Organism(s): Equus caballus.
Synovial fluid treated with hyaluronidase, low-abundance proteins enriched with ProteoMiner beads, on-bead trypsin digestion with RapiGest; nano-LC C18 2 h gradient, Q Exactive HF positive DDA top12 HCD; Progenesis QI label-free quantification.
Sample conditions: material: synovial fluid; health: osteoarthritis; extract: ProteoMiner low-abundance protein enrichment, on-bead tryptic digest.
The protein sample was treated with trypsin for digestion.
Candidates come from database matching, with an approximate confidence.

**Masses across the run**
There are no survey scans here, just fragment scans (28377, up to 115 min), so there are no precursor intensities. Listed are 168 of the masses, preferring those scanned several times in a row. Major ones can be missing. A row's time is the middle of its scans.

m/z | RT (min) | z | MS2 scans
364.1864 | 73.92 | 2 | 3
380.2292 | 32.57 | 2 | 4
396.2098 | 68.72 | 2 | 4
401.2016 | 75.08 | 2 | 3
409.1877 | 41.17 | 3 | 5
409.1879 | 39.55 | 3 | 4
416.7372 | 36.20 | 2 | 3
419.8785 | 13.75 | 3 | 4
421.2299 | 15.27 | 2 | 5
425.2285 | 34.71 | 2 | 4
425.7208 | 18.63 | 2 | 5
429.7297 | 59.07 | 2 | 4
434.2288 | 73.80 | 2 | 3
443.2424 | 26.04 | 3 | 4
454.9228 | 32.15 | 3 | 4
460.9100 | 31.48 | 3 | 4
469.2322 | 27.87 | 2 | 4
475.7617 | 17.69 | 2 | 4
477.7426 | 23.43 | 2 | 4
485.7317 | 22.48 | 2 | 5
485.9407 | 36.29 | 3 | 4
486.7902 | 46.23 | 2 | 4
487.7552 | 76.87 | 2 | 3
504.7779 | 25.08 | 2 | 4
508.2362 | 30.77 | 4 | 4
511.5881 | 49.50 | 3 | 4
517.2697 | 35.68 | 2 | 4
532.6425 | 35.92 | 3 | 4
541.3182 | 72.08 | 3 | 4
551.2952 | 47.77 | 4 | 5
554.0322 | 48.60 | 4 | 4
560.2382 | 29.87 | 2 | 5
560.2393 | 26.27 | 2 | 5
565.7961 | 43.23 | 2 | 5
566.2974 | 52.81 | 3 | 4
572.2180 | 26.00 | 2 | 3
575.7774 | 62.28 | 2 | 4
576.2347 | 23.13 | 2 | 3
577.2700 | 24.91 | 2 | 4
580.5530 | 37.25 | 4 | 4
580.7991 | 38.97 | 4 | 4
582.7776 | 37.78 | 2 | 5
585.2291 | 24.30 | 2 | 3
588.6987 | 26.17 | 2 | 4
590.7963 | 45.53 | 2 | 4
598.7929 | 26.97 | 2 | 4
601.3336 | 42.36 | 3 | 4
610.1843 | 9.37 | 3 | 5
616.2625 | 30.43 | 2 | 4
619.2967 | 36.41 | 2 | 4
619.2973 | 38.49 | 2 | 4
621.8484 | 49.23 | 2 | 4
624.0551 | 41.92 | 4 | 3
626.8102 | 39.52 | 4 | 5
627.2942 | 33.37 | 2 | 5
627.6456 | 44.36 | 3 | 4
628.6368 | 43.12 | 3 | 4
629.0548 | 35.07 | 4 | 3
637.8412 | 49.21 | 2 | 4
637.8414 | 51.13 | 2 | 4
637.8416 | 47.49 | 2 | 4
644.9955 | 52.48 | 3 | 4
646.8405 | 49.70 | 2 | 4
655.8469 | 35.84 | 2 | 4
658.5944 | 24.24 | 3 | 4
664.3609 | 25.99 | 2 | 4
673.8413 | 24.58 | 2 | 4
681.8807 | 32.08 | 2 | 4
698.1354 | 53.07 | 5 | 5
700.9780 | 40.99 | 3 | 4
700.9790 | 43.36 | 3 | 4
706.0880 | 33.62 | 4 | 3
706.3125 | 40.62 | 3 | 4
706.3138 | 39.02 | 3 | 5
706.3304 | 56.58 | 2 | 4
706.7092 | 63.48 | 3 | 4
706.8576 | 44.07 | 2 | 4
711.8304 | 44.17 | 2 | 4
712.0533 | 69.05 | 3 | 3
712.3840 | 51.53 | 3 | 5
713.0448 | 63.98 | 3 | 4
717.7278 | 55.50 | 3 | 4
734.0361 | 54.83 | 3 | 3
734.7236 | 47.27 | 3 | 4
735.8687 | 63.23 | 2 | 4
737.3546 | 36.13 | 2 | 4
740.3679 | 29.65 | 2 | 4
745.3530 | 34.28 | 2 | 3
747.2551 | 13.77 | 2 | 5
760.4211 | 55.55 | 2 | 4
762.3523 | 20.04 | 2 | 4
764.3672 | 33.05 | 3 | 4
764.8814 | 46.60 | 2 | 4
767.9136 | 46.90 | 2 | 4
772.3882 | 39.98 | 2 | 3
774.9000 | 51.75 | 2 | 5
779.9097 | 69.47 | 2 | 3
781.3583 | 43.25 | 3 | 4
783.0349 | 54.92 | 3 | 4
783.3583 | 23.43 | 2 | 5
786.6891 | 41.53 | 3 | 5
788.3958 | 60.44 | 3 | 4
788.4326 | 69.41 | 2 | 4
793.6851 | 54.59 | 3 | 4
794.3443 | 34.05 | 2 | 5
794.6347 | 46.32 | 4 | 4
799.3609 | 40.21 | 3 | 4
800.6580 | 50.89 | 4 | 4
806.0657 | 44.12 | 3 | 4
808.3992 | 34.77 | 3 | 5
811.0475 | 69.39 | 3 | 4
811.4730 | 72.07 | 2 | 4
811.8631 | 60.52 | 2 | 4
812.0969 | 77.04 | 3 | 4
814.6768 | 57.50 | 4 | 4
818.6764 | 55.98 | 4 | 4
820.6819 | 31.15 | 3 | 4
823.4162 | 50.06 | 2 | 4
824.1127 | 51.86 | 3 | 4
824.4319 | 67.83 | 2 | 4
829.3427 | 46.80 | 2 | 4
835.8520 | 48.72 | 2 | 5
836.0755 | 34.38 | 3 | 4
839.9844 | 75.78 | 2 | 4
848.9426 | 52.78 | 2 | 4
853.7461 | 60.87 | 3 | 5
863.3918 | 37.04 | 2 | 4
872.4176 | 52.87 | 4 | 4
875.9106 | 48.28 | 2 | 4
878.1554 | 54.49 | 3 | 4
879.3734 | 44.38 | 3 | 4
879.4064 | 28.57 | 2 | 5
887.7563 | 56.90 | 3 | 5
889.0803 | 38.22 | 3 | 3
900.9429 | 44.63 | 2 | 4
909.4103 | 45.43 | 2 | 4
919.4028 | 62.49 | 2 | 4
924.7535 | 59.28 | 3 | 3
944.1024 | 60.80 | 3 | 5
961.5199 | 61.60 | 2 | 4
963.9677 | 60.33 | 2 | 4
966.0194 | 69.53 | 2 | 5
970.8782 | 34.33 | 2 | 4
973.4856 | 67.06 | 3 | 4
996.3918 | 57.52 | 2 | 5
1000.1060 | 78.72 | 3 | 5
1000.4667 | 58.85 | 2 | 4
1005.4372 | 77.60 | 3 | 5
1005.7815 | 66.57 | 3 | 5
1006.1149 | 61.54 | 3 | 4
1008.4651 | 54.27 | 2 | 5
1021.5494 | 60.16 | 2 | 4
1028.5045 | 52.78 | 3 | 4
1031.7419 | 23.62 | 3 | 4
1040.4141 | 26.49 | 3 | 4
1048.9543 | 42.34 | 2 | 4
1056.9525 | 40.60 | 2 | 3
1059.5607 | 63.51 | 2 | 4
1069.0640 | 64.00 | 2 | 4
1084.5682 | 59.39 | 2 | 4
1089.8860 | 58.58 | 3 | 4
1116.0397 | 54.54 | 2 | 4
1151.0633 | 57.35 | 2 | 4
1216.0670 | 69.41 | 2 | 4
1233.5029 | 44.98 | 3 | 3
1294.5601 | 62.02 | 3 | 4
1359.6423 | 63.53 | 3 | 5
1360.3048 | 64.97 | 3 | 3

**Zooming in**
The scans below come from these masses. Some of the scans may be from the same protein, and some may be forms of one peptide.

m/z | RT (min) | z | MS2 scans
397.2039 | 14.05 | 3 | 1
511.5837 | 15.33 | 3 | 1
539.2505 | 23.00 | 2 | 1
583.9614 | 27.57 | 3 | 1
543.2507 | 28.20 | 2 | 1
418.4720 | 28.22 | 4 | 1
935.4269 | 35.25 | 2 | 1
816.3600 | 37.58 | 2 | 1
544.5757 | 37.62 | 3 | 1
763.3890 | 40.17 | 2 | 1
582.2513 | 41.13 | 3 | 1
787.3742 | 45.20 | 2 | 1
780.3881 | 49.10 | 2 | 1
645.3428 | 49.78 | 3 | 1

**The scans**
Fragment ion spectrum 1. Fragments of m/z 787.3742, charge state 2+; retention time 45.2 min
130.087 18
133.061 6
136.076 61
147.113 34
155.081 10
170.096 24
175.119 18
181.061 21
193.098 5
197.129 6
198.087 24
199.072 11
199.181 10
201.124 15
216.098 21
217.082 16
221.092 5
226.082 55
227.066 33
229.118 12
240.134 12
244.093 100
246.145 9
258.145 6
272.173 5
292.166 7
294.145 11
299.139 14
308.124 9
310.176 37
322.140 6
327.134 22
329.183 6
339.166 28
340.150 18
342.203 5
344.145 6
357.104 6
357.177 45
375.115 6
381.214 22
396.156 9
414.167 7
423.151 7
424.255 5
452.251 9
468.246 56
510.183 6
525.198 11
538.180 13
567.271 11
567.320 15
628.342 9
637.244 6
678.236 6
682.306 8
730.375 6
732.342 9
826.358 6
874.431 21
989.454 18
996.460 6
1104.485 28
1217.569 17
Candidate: QDILDDSGYVSAYK
Confidence in the match: almost certain
Other candidates: -
Protein: Tubulin polymerization-promoting protein family member 3 (TPPP3, A0A9L0T629)
Identified fragments:
ion	m/z
b(2)+	244.09
immonium Y	136.08
y(4)+	468.25
b(2)-H2O+	226.08
b(3)+	357.18
y(2)+	310.18
y(1)+	147.11
b(2)-NH3+	227.07
y(10)+	1104.49
b(3)-H2O+	339.17
y(3)+	381.21
a(2)+	216.10
y(8)+	874.43
b(3)-NH3+	340.15
y(9)+	989.45
y(1)-NH3+	130.09
y(11)+	1217.57
int DI-CO	201.12
int DI	229.12
int VSA-H2O	240.13
b(4)-H2O+	452.25
int SGY	308.12
b(6)-H2O+	682.31
int DSGY	423.15
y(2)-H2O+	292.17
int VSA	258.15
int DDSG	375.12
int LDD	344.15
y(6)+	730.38
int SAY	322.14
b(8)-H2O+	826.36
a(3)+	329.18
int GY-CO	193.10
int GY	221.09
int DIL	342.20

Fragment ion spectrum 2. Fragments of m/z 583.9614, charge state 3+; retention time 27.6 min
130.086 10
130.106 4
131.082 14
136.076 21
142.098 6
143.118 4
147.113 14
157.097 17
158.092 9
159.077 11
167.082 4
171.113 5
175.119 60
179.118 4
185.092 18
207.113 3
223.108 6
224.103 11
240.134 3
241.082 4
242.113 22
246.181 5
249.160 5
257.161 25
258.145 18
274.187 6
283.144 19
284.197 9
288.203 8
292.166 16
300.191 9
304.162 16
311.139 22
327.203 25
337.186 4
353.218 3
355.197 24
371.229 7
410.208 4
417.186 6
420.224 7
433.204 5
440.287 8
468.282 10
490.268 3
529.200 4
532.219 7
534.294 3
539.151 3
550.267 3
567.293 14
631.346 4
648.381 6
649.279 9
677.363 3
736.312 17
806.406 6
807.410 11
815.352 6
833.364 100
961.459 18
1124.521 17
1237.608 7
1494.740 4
Candidate: GTPSGILYKPSSEEER
Confidence in the match: almost certain
Other candidates: -
Protein: CD5 molecule like (CD5L, A0A9L0TP99)
Identified fragments:
ion	m/z
y(7)+	833.36
y(1)+	175.12
int PSGI	355.20
int PSG	242.11
immonium Y	136.08
y(8)+	961.46
int SGI	258.15
int PS	185.09
y(6)+	736.31
int PS-CO	157.10
y(9)+	1124.52
int YK	292.17
y(2)+	304.16
a(2)+	131.08
int PSG-H2O	224.10
b(2)+	159.08
int PSGIL	468.28
y(1)-NH3+	158.09
int GIL	284.20
y(5)+	649.28
y(10)+	1237.61
int SGIL	371.23
y(7)++	417.19
y(7)-H2O+	815.35
int GI	171.11
y(3)+	433.20
int GI-CO	143.12
int PS-H2O	167.08
int PSGILY	631.35
y(13)+	1494.74
int SGI-H2O	240.13

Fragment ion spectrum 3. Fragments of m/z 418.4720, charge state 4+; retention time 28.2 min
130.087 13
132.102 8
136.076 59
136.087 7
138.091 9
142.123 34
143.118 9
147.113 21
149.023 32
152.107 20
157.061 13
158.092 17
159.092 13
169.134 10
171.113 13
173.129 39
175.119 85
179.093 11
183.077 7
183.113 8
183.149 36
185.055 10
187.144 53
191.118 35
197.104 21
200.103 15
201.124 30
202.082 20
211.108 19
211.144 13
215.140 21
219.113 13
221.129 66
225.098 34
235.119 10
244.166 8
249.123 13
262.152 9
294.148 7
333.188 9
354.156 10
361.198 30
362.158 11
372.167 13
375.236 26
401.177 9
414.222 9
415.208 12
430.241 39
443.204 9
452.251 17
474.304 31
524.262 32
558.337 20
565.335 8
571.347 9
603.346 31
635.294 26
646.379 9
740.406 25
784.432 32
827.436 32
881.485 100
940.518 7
Candidate: VTFAFSHPPEKPGTR
Confidence in the match: almost certain
Other candidates: -
Protein: Adhesion G protein-coupled receptor E5 (ADGRE5, F6T9B3)
Identified fragments:
ion	m/z
y(8)+	881.49
y(1)+	175.12
y(4)+	430.24
a(2)+	173.13
y(7)+	784.43
b(2)+	201.12
y(5)+	558.34
int PPEK	452.25
y(1)-NH3+	158.09
int FSH	372.17
int FSH-H2O	354.16
y(3)+	333.19
int AFSH	443.20
y(7)+++	262.15
b(2)-H2O+	183.11

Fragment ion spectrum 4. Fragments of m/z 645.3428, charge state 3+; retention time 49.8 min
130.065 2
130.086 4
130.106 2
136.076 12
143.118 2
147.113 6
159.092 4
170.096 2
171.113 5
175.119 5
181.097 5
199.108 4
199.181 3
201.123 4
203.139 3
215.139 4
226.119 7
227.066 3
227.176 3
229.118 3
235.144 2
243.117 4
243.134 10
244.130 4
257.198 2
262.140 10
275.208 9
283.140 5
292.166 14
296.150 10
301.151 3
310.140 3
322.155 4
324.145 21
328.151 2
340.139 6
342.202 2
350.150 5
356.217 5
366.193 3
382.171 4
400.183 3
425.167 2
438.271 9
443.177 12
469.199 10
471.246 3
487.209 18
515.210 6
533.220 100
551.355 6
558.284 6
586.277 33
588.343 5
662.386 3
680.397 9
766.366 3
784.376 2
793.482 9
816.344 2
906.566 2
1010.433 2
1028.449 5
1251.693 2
Candidate: HWYVPTEDLLEIYKK
Confidence in the match: almost certain
Other candidates: -
Protein: Phosphatidylinositol-glycan-specific phospholipase D (GPLD1, A0A9L0RLW0)
Identified fragments:
ion	m/z
b(4)+	586.28
b(2)+	324.15
b(3)+	487.21
immonium Y	136.08
int PTED	443.18
a(2)+	296.15
b(3)-H2O+	469.20
y(2)+	275.21
y(5)+	680.40
y(3)+	438.27
y(6)+	793.48
y(1)+	147.11
a(4)+	558.28
y(4)+	551.36
int LLE	356.22
b(8)+	1028.45
y(1)-NH3+	130.09
immonium W	159.09
int EDLL	471.25
int PTE-H2O	310.14
y(5)-H2O+	662.39
b(6)-H2O+	766.37
y(7)+	906.57
b(8)-H2O+	1010.43
int PTE	328.15
y(2)-H2O+	257.20
y(10)+	1251.69
int DLL	342.20
b(6)+	784.38

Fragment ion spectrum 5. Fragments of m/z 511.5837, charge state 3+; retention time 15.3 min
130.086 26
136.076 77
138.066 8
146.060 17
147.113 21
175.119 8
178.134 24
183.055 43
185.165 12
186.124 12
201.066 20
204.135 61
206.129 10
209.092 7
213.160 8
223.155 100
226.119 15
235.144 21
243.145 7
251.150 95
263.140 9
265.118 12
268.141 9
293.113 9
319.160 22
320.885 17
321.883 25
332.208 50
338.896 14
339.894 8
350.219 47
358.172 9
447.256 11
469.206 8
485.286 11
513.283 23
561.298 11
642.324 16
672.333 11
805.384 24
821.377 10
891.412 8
Candidate: HLVYESDQNKDGK
Confidence in the match: almost certain
Other candidates: -
Protein: Calumenin (CALU, A0A9L0T8S3)
Identified fragments:
ion	m/z
a(2)+	223.16
b(2)+	251.15
immonium Y	136.08
y(2)+	204.14
b(3)-H2O+	332.21
b(3)+	350.22
y(1)-NH3+	130.09
b(4)+	513.28
y(3)+	319.16
y(1)+	147.11
int VY-CO	235.14
b(5)+	642.32
y(2)-H2O+	186.12
int LV-CO	185.17
int YE-CO	265.12
a(4)+	485.29
y(5)+	561.30
y(6)-NH3+	672.33
y(4)+	447.26
int YE	293.11
int NKD	358.17
int VY	263.14
y(8)+	891.41
int LV	213.16
int NK	243.15

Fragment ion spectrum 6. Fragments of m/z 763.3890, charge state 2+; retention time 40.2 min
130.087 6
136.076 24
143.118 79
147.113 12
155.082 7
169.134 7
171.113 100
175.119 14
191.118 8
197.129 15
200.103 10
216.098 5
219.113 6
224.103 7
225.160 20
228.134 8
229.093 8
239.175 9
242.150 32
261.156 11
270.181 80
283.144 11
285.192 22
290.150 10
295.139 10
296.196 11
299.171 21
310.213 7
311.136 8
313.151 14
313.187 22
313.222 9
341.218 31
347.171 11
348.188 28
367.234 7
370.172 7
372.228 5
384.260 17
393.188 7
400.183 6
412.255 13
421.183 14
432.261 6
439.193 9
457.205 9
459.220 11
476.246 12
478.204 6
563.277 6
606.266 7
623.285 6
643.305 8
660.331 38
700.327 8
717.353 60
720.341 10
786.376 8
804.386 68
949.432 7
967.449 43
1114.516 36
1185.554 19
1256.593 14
Candidate: GIVAAFYSGPSQSNK
Confidence in the match: almost certain
Other candidates: -
Protein: Phosphatidylinositol-glycan-specific phospholipase D (GPLD1, A0A9L0RLW0)
Identified fragments:
ion	m/z
b(2)+	171.11
b(3)+	270.18
a(2)+	143.12
y(8)+	804.39
y(7)+	717.35
y(9)+	967.45
y(6)+	660.33
y(10)+	1114.52
int VAA	242.15
b(4)+	341.22
y(3)+	348.19
immonium Y	136.08
y(11)+	1185.55
a(5)+	384.26
int PSQ	313.15
y(12)+	1256.59
b(5)+	412.26
y(1)+	147.11
y(4)+	476.25
y(4)-NH3+	459.22
y(2)+	261.16
int AAF	290.15
int PSQ-H2O	295.14
a(4)+	313.22
y(6)-NH3+	643.31
int AF-CO	191.12
y(7)-NH3+	700.33
y(8)-H2O+	786.38
int GP	155.08
int GPSQ	370.17
y(9)-H2O+	949.43
int PSQS	400.18
y(5)+	563.28
int AF	219.11
y(1)-NH3+	130.09
int SQ	216.10

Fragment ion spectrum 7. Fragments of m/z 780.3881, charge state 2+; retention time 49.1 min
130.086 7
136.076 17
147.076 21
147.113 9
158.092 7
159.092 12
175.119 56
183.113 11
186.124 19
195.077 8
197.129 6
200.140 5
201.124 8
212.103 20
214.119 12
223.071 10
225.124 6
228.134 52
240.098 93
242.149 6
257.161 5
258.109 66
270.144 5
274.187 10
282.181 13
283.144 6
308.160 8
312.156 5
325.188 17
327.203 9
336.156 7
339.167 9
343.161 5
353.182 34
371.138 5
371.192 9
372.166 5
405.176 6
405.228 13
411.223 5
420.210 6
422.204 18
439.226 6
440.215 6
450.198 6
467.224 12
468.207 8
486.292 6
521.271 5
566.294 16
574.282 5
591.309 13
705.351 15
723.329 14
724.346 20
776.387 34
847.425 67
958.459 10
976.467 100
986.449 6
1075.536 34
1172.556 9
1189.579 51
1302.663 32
Candidate: EQLNVEAANWMVR
Confidence in the match: almost certain
Other candidates: -
Protein: Phosphatidylinositol-glycan-specific phospholipase D (GPLD1, A0A9L0RLW0)
Identified fragments:
ion	m/z
y(8)+	976.47
b(2)-H2O+	240.10
y(7)+	847.43
b(2)+	258.11
y(1)+	175.12
int LN	228.13
y(10)+	1189.58
y(9)+	1075.54
y(6)+	776.39
b(3)-H2O+	353.18
y(11)+	1302.66
int NV-CO	186.12
b(5)-H2O+	566.29
y(5)+	705.35
y(3)+	405.23
y(4)+	591.31
immonium W	159.09
int NV	214.12
b(4)-H2O+	467.22
y(8)-H2O+	958.46
y(2)+	274.19
b(3)+	371.19
int LNV	327.20
y(10)-NH3+	1172.56
b(4)-NH3+	468.21
y(1)-NH3+	158.09
int QL	242.15
int LN-CO	200.14
int ANW	372.17
y(2)-NH3+	257.16
y(4)-NH3+	574.28
int NVE	343.16

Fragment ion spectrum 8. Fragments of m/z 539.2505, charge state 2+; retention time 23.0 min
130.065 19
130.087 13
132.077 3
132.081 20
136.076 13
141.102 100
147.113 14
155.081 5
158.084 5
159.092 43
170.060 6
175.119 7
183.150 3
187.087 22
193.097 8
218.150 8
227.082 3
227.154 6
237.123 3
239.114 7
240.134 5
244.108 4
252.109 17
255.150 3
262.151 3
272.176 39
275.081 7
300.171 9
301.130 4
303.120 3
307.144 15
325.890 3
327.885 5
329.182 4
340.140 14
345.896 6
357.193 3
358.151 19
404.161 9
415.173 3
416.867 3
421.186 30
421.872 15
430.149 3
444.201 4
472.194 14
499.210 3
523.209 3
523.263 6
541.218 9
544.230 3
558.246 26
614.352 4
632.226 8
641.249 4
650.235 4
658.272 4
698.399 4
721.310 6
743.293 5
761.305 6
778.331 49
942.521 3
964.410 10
Candidate: LWGYHNC[Carbamidomethyl]K
Confidence in the match: almost certain
Other candidates: -
Protein: CD5 molecule like (CD5L, A0A9L0TP99)
Identified fragments:
ion	m/z
y(6)+	778.33
immonium W	159.09
a(2)+	272.18
y(3)+	421.19
y(4)+	558.25
int GYH	358.15
int HN	252.11
y(2)+	307.14
y(1)+	147.11
int GYHN	472.19
immonium Y	136.08
y(1)-NH3+	130.09
y(7)+	964.41
b(2)+	300.17
y(3)-NH3+	404.16
y(4)-NH3+	541.22
int NC[Carbamidomethyl]	275.08
y(6)-NH3+	761.31
y(5)+	721.31
int YH	301.13
int WG	244.11
int WGYH	544.23
b(3)+	357.19
int YHN	415.17

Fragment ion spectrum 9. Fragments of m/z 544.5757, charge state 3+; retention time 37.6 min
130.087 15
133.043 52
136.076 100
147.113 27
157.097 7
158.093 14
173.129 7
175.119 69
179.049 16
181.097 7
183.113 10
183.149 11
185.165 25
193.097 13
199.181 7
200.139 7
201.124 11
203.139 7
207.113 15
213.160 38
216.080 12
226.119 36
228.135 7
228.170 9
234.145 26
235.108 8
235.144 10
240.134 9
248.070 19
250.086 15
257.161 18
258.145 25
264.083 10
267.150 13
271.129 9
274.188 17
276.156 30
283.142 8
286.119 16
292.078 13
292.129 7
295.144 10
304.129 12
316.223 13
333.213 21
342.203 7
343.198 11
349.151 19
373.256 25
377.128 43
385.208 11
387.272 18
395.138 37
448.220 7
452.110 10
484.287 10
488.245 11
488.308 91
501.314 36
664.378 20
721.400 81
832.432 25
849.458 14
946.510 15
Candidate: FSC[Carbamidomethyl]MC[Carbamidomethyl]PQGYQVVR
Confidence in the match: almost certain
Other candidates: -
Protein: EGF-containing fibulin-like extracellular matrix protein 1 (EFEMP1, F6PVG3)
Identified fragments:
ion	m/z
immonium Y	136.08
y(6)+	721.40
y(1)+	175.12
immonium C(cam)	133.04
b(3)-H2O+	377.13
b(3)+	395.14
int PQ	226.12
y(4)+	501.31
y(7)-NH3+	832.43
y(3)+	373.26
y(5)+	664.38
int QGY	349.15
int SC[Carbamidomethyl]	248.07
y(2)-NH3+	257.16
y(2)+	274.19
y(8)+	946.51
a(2)+	207.11
y(1)-NH3+	158.09
y(7)+	849.46
int C[Carbamidomethyl]M	292.08
y(4)-NH3+	484.29
int C[Carbamidomethyl]M-CO	264.08
int C[Carbamidomethyl]MC[Carbamidomethyl]	452.11
int PQG	283.14
b(2)+	235.11
int GYQV	448.22
int QV-CO	200.14
int YQ	292.13
int QV	228.14

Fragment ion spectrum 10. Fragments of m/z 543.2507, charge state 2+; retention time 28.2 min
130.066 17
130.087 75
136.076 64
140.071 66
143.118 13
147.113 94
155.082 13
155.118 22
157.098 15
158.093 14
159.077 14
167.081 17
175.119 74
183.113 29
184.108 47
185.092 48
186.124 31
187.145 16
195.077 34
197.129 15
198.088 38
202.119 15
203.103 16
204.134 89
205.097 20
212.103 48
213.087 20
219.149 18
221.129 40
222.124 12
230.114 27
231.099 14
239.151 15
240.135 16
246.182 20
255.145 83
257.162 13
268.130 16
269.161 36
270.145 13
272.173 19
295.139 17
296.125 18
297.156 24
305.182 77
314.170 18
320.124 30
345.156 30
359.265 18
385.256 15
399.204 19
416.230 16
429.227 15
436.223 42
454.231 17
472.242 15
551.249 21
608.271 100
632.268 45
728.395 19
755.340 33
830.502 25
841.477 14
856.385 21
Candidate: QTTFGDMTGK
Confidence in the match: almost certain
Other candidates: -
Protein: Phosphatidylinositol-glycan-specific phospholipase D (GPLD1, A0A9L0RLW0)
Identified fragments:
ion	m/z
y(6)+	608.27
y(1)+	147.11
y(2)+	204.13
y(3)+	305.18
y(1)-NH3+	130.09
b(2)-H2O+	212.10
b(6)-H2O+	632.27
y(4)+	436.22
y(7)+	755.34
y(2)-H2O+	186.12
int FGD	320.12
b(2)+	230.11
y(5)+	551.25
y(8)+	856.39
b(2)-NH3+	213.09
y(6)-NH3++	296.13
a(2)+	202.12
Looks chimeric with: KQSALAELVK [z=2] - y(2)+ 246.18, b(2)+ 257.16, y(3)+ 359.27, b(7)+ 728.40, y(8)+ 830.50, b(8)+ 841.48

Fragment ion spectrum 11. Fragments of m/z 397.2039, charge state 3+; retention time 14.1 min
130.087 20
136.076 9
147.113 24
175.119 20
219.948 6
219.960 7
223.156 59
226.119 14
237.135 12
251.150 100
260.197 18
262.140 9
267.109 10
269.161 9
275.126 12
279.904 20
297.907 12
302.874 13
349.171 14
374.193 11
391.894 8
Candidate: VHHEPQLSDK
Confidence in the match: highly likely
Other candidates: -
Protein: Calumenin (CALU, A0A9L0T8S3)
Identified fragments:
ion	m/z
y(1)+	147.11
y(1)-NH3+	130.09
y(3)+	349.17
b(2)+	237.14
b(3)+	374.19
y(2)+	262.14

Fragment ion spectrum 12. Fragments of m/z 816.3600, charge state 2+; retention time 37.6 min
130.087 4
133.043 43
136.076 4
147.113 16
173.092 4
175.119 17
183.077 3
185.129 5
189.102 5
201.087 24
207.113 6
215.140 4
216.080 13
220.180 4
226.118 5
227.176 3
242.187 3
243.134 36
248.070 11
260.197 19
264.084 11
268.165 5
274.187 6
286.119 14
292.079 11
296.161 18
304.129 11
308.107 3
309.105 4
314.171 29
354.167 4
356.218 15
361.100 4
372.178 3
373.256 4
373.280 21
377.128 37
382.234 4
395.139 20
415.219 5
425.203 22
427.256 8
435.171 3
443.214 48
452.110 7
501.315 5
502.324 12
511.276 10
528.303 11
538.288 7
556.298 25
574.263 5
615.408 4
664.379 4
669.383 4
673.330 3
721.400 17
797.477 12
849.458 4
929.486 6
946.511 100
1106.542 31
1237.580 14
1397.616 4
The same neutral mass as scan 9, in a different charge state and at about the same time. Shared peaks include scan 9's y(1)+, y(2)+, y(3)+, y(4)+, y(5)+, y(6)+, y(7)+ and y(8)+.
Candidate: FSC[Carbamidomethyl]MC[Carbamidomethyl]PQGYQVVR
Confidence in the match: almost certain
Other candidates: -
Protein: EGF-containing fibulin-like extracellular matrix protein 1 (EFEMP1, F6PVG3)
Identified fragments:
ion	m/z
y(8)+	946.51
immonium C(cam)	133.04
b(3)-H2O+	377.13
y(9)+	1106.54
b(3)+	395.14
y(6)+	721.40
y(1)+	175.12
y(10)+	1237.58
int C[Carbamidomethyl]MC[Carbamidomethyl]	452.11
y(2)+	274.19
a(2)+	207.11
y(8)-NH3+	929.49
y(4)+	501.32
int PQGYQ	574.26
y(3)+	373.26
y(5)+	664.38
y(11)+	1397.62
immonium Y	136.08
y(7)+	849.46
int PQGYQV	673.33

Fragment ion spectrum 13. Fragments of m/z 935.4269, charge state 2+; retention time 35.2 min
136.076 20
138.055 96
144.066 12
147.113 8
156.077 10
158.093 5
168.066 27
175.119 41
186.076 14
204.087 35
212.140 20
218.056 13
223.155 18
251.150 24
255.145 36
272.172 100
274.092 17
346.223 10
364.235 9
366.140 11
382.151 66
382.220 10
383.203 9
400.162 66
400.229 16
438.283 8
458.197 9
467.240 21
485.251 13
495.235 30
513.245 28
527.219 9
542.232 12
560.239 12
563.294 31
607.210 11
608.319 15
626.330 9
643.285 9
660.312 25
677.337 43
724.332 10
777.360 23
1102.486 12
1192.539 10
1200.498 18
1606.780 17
Candidate: not identified

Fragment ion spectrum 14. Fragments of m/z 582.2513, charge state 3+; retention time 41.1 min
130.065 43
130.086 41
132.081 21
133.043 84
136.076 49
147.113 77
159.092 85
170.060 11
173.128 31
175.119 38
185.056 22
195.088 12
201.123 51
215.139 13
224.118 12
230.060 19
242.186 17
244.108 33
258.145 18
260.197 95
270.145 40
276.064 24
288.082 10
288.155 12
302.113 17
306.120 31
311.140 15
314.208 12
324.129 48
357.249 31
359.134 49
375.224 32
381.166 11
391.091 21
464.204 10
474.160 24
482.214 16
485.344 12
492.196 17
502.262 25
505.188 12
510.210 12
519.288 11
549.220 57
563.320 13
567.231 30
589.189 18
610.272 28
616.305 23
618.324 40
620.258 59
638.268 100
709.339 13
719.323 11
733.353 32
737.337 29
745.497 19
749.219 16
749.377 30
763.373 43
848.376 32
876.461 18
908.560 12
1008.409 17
Candidate: EGHWGAVC[Carbamidomethyl]DDGWDIK
Confidence in the match: almost certain
Other candidates: -
Protein: CD5 molecule like (CD5L, A0A9L0TP99)
Identified fragments:
ion	m/z
b(6)+	638.27
y(2)+	260.20
immonium W	159.09
immonium C(cam)	133.04
y(1)+	147.11
b(6)-H2O+	620.26
b(5)-H2O+	549.22
int DGW	359.13
b(3)+	324.13
y(1)-NH3+	130.09
y(5)+	618.32
int WG	244.11
y(3)+	375.22
y(6)+	733.35
y(7)+	848.38
b(3)-H2O+	306.12
b(5)+	567.23
b(7)+	737.34
a(6)+	610.27
int DDGW	474.16
int C[Carbamidomethyl]D	276.06
int C[Carbamidomethyl]DD	391.09
b(4)-H2O+	492.20
y(8)+	1008.41
y(2)-H2O+	242.19
int WD	302.11
a(4)+	482.21
a(7)+	709.34
b(4)+	510.21
int GH	195.09
b(7)-H2O+	719.32
int GHW	381.17
int DDG	288.08

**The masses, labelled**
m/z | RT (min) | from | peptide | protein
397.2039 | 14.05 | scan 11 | VHHEPQLSDK | CALU
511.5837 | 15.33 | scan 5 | HLVYESDQNKDGK | CALU
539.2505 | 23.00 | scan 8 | LWGYHNC[Carbamidomethyl]K | CD5L
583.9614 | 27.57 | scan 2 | GTPSGILYKPSSEEER | CD5L
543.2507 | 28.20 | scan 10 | QTTFGDMTGK | GPLD1
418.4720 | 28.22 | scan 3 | VTFAFSHPPEKPGTR | ADGRE5
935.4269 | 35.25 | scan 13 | unassigned | -
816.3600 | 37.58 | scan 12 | FSC[Carbamidomethyl]MC[Carbamidomethyl]PQGYQVVR | EFEMP1
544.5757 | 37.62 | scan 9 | FSC[Carbamidomethyl]MC[Carbamidomethyl]PQGYQVVR | EFEMP1
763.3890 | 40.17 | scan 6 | GIVAAFYSGPSQSNK | GPLD1
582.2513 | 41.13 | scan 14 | EGHWGAVC[Carbamidomethyl]DDGWDIK | CD5L
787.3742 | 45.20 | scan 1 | QDILDDSGYVSAYK | TPPP3
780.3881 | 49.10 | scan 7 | EQLNVEAANWMVR | GPLD1
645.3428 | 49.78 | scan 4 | HWYVPTEDLLEIYKK | GPLD1

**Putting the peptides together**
- Scans 2, 8 and 14: 3 peptides of CD5 molecule like (CD5L, A0A9L0TP99). These scans cover residues 84-98, 114-129 and 363-370 of its 389 residues.
- Scans 4, 6, 7 and 10: 4 peptides of Phosphatidylinositol-glycan-specific phospholipase D (GPLD1, A0A9L0RLW0). These scans cover residues 188-202, 553-580 and 773-782 of its 848 residues.
- Scans 5 and 11: 2 peptides of Calumenin (CALU, A0A9L0T8S3). These scans cover residues 28-37 and 272-284 of its 315 residues.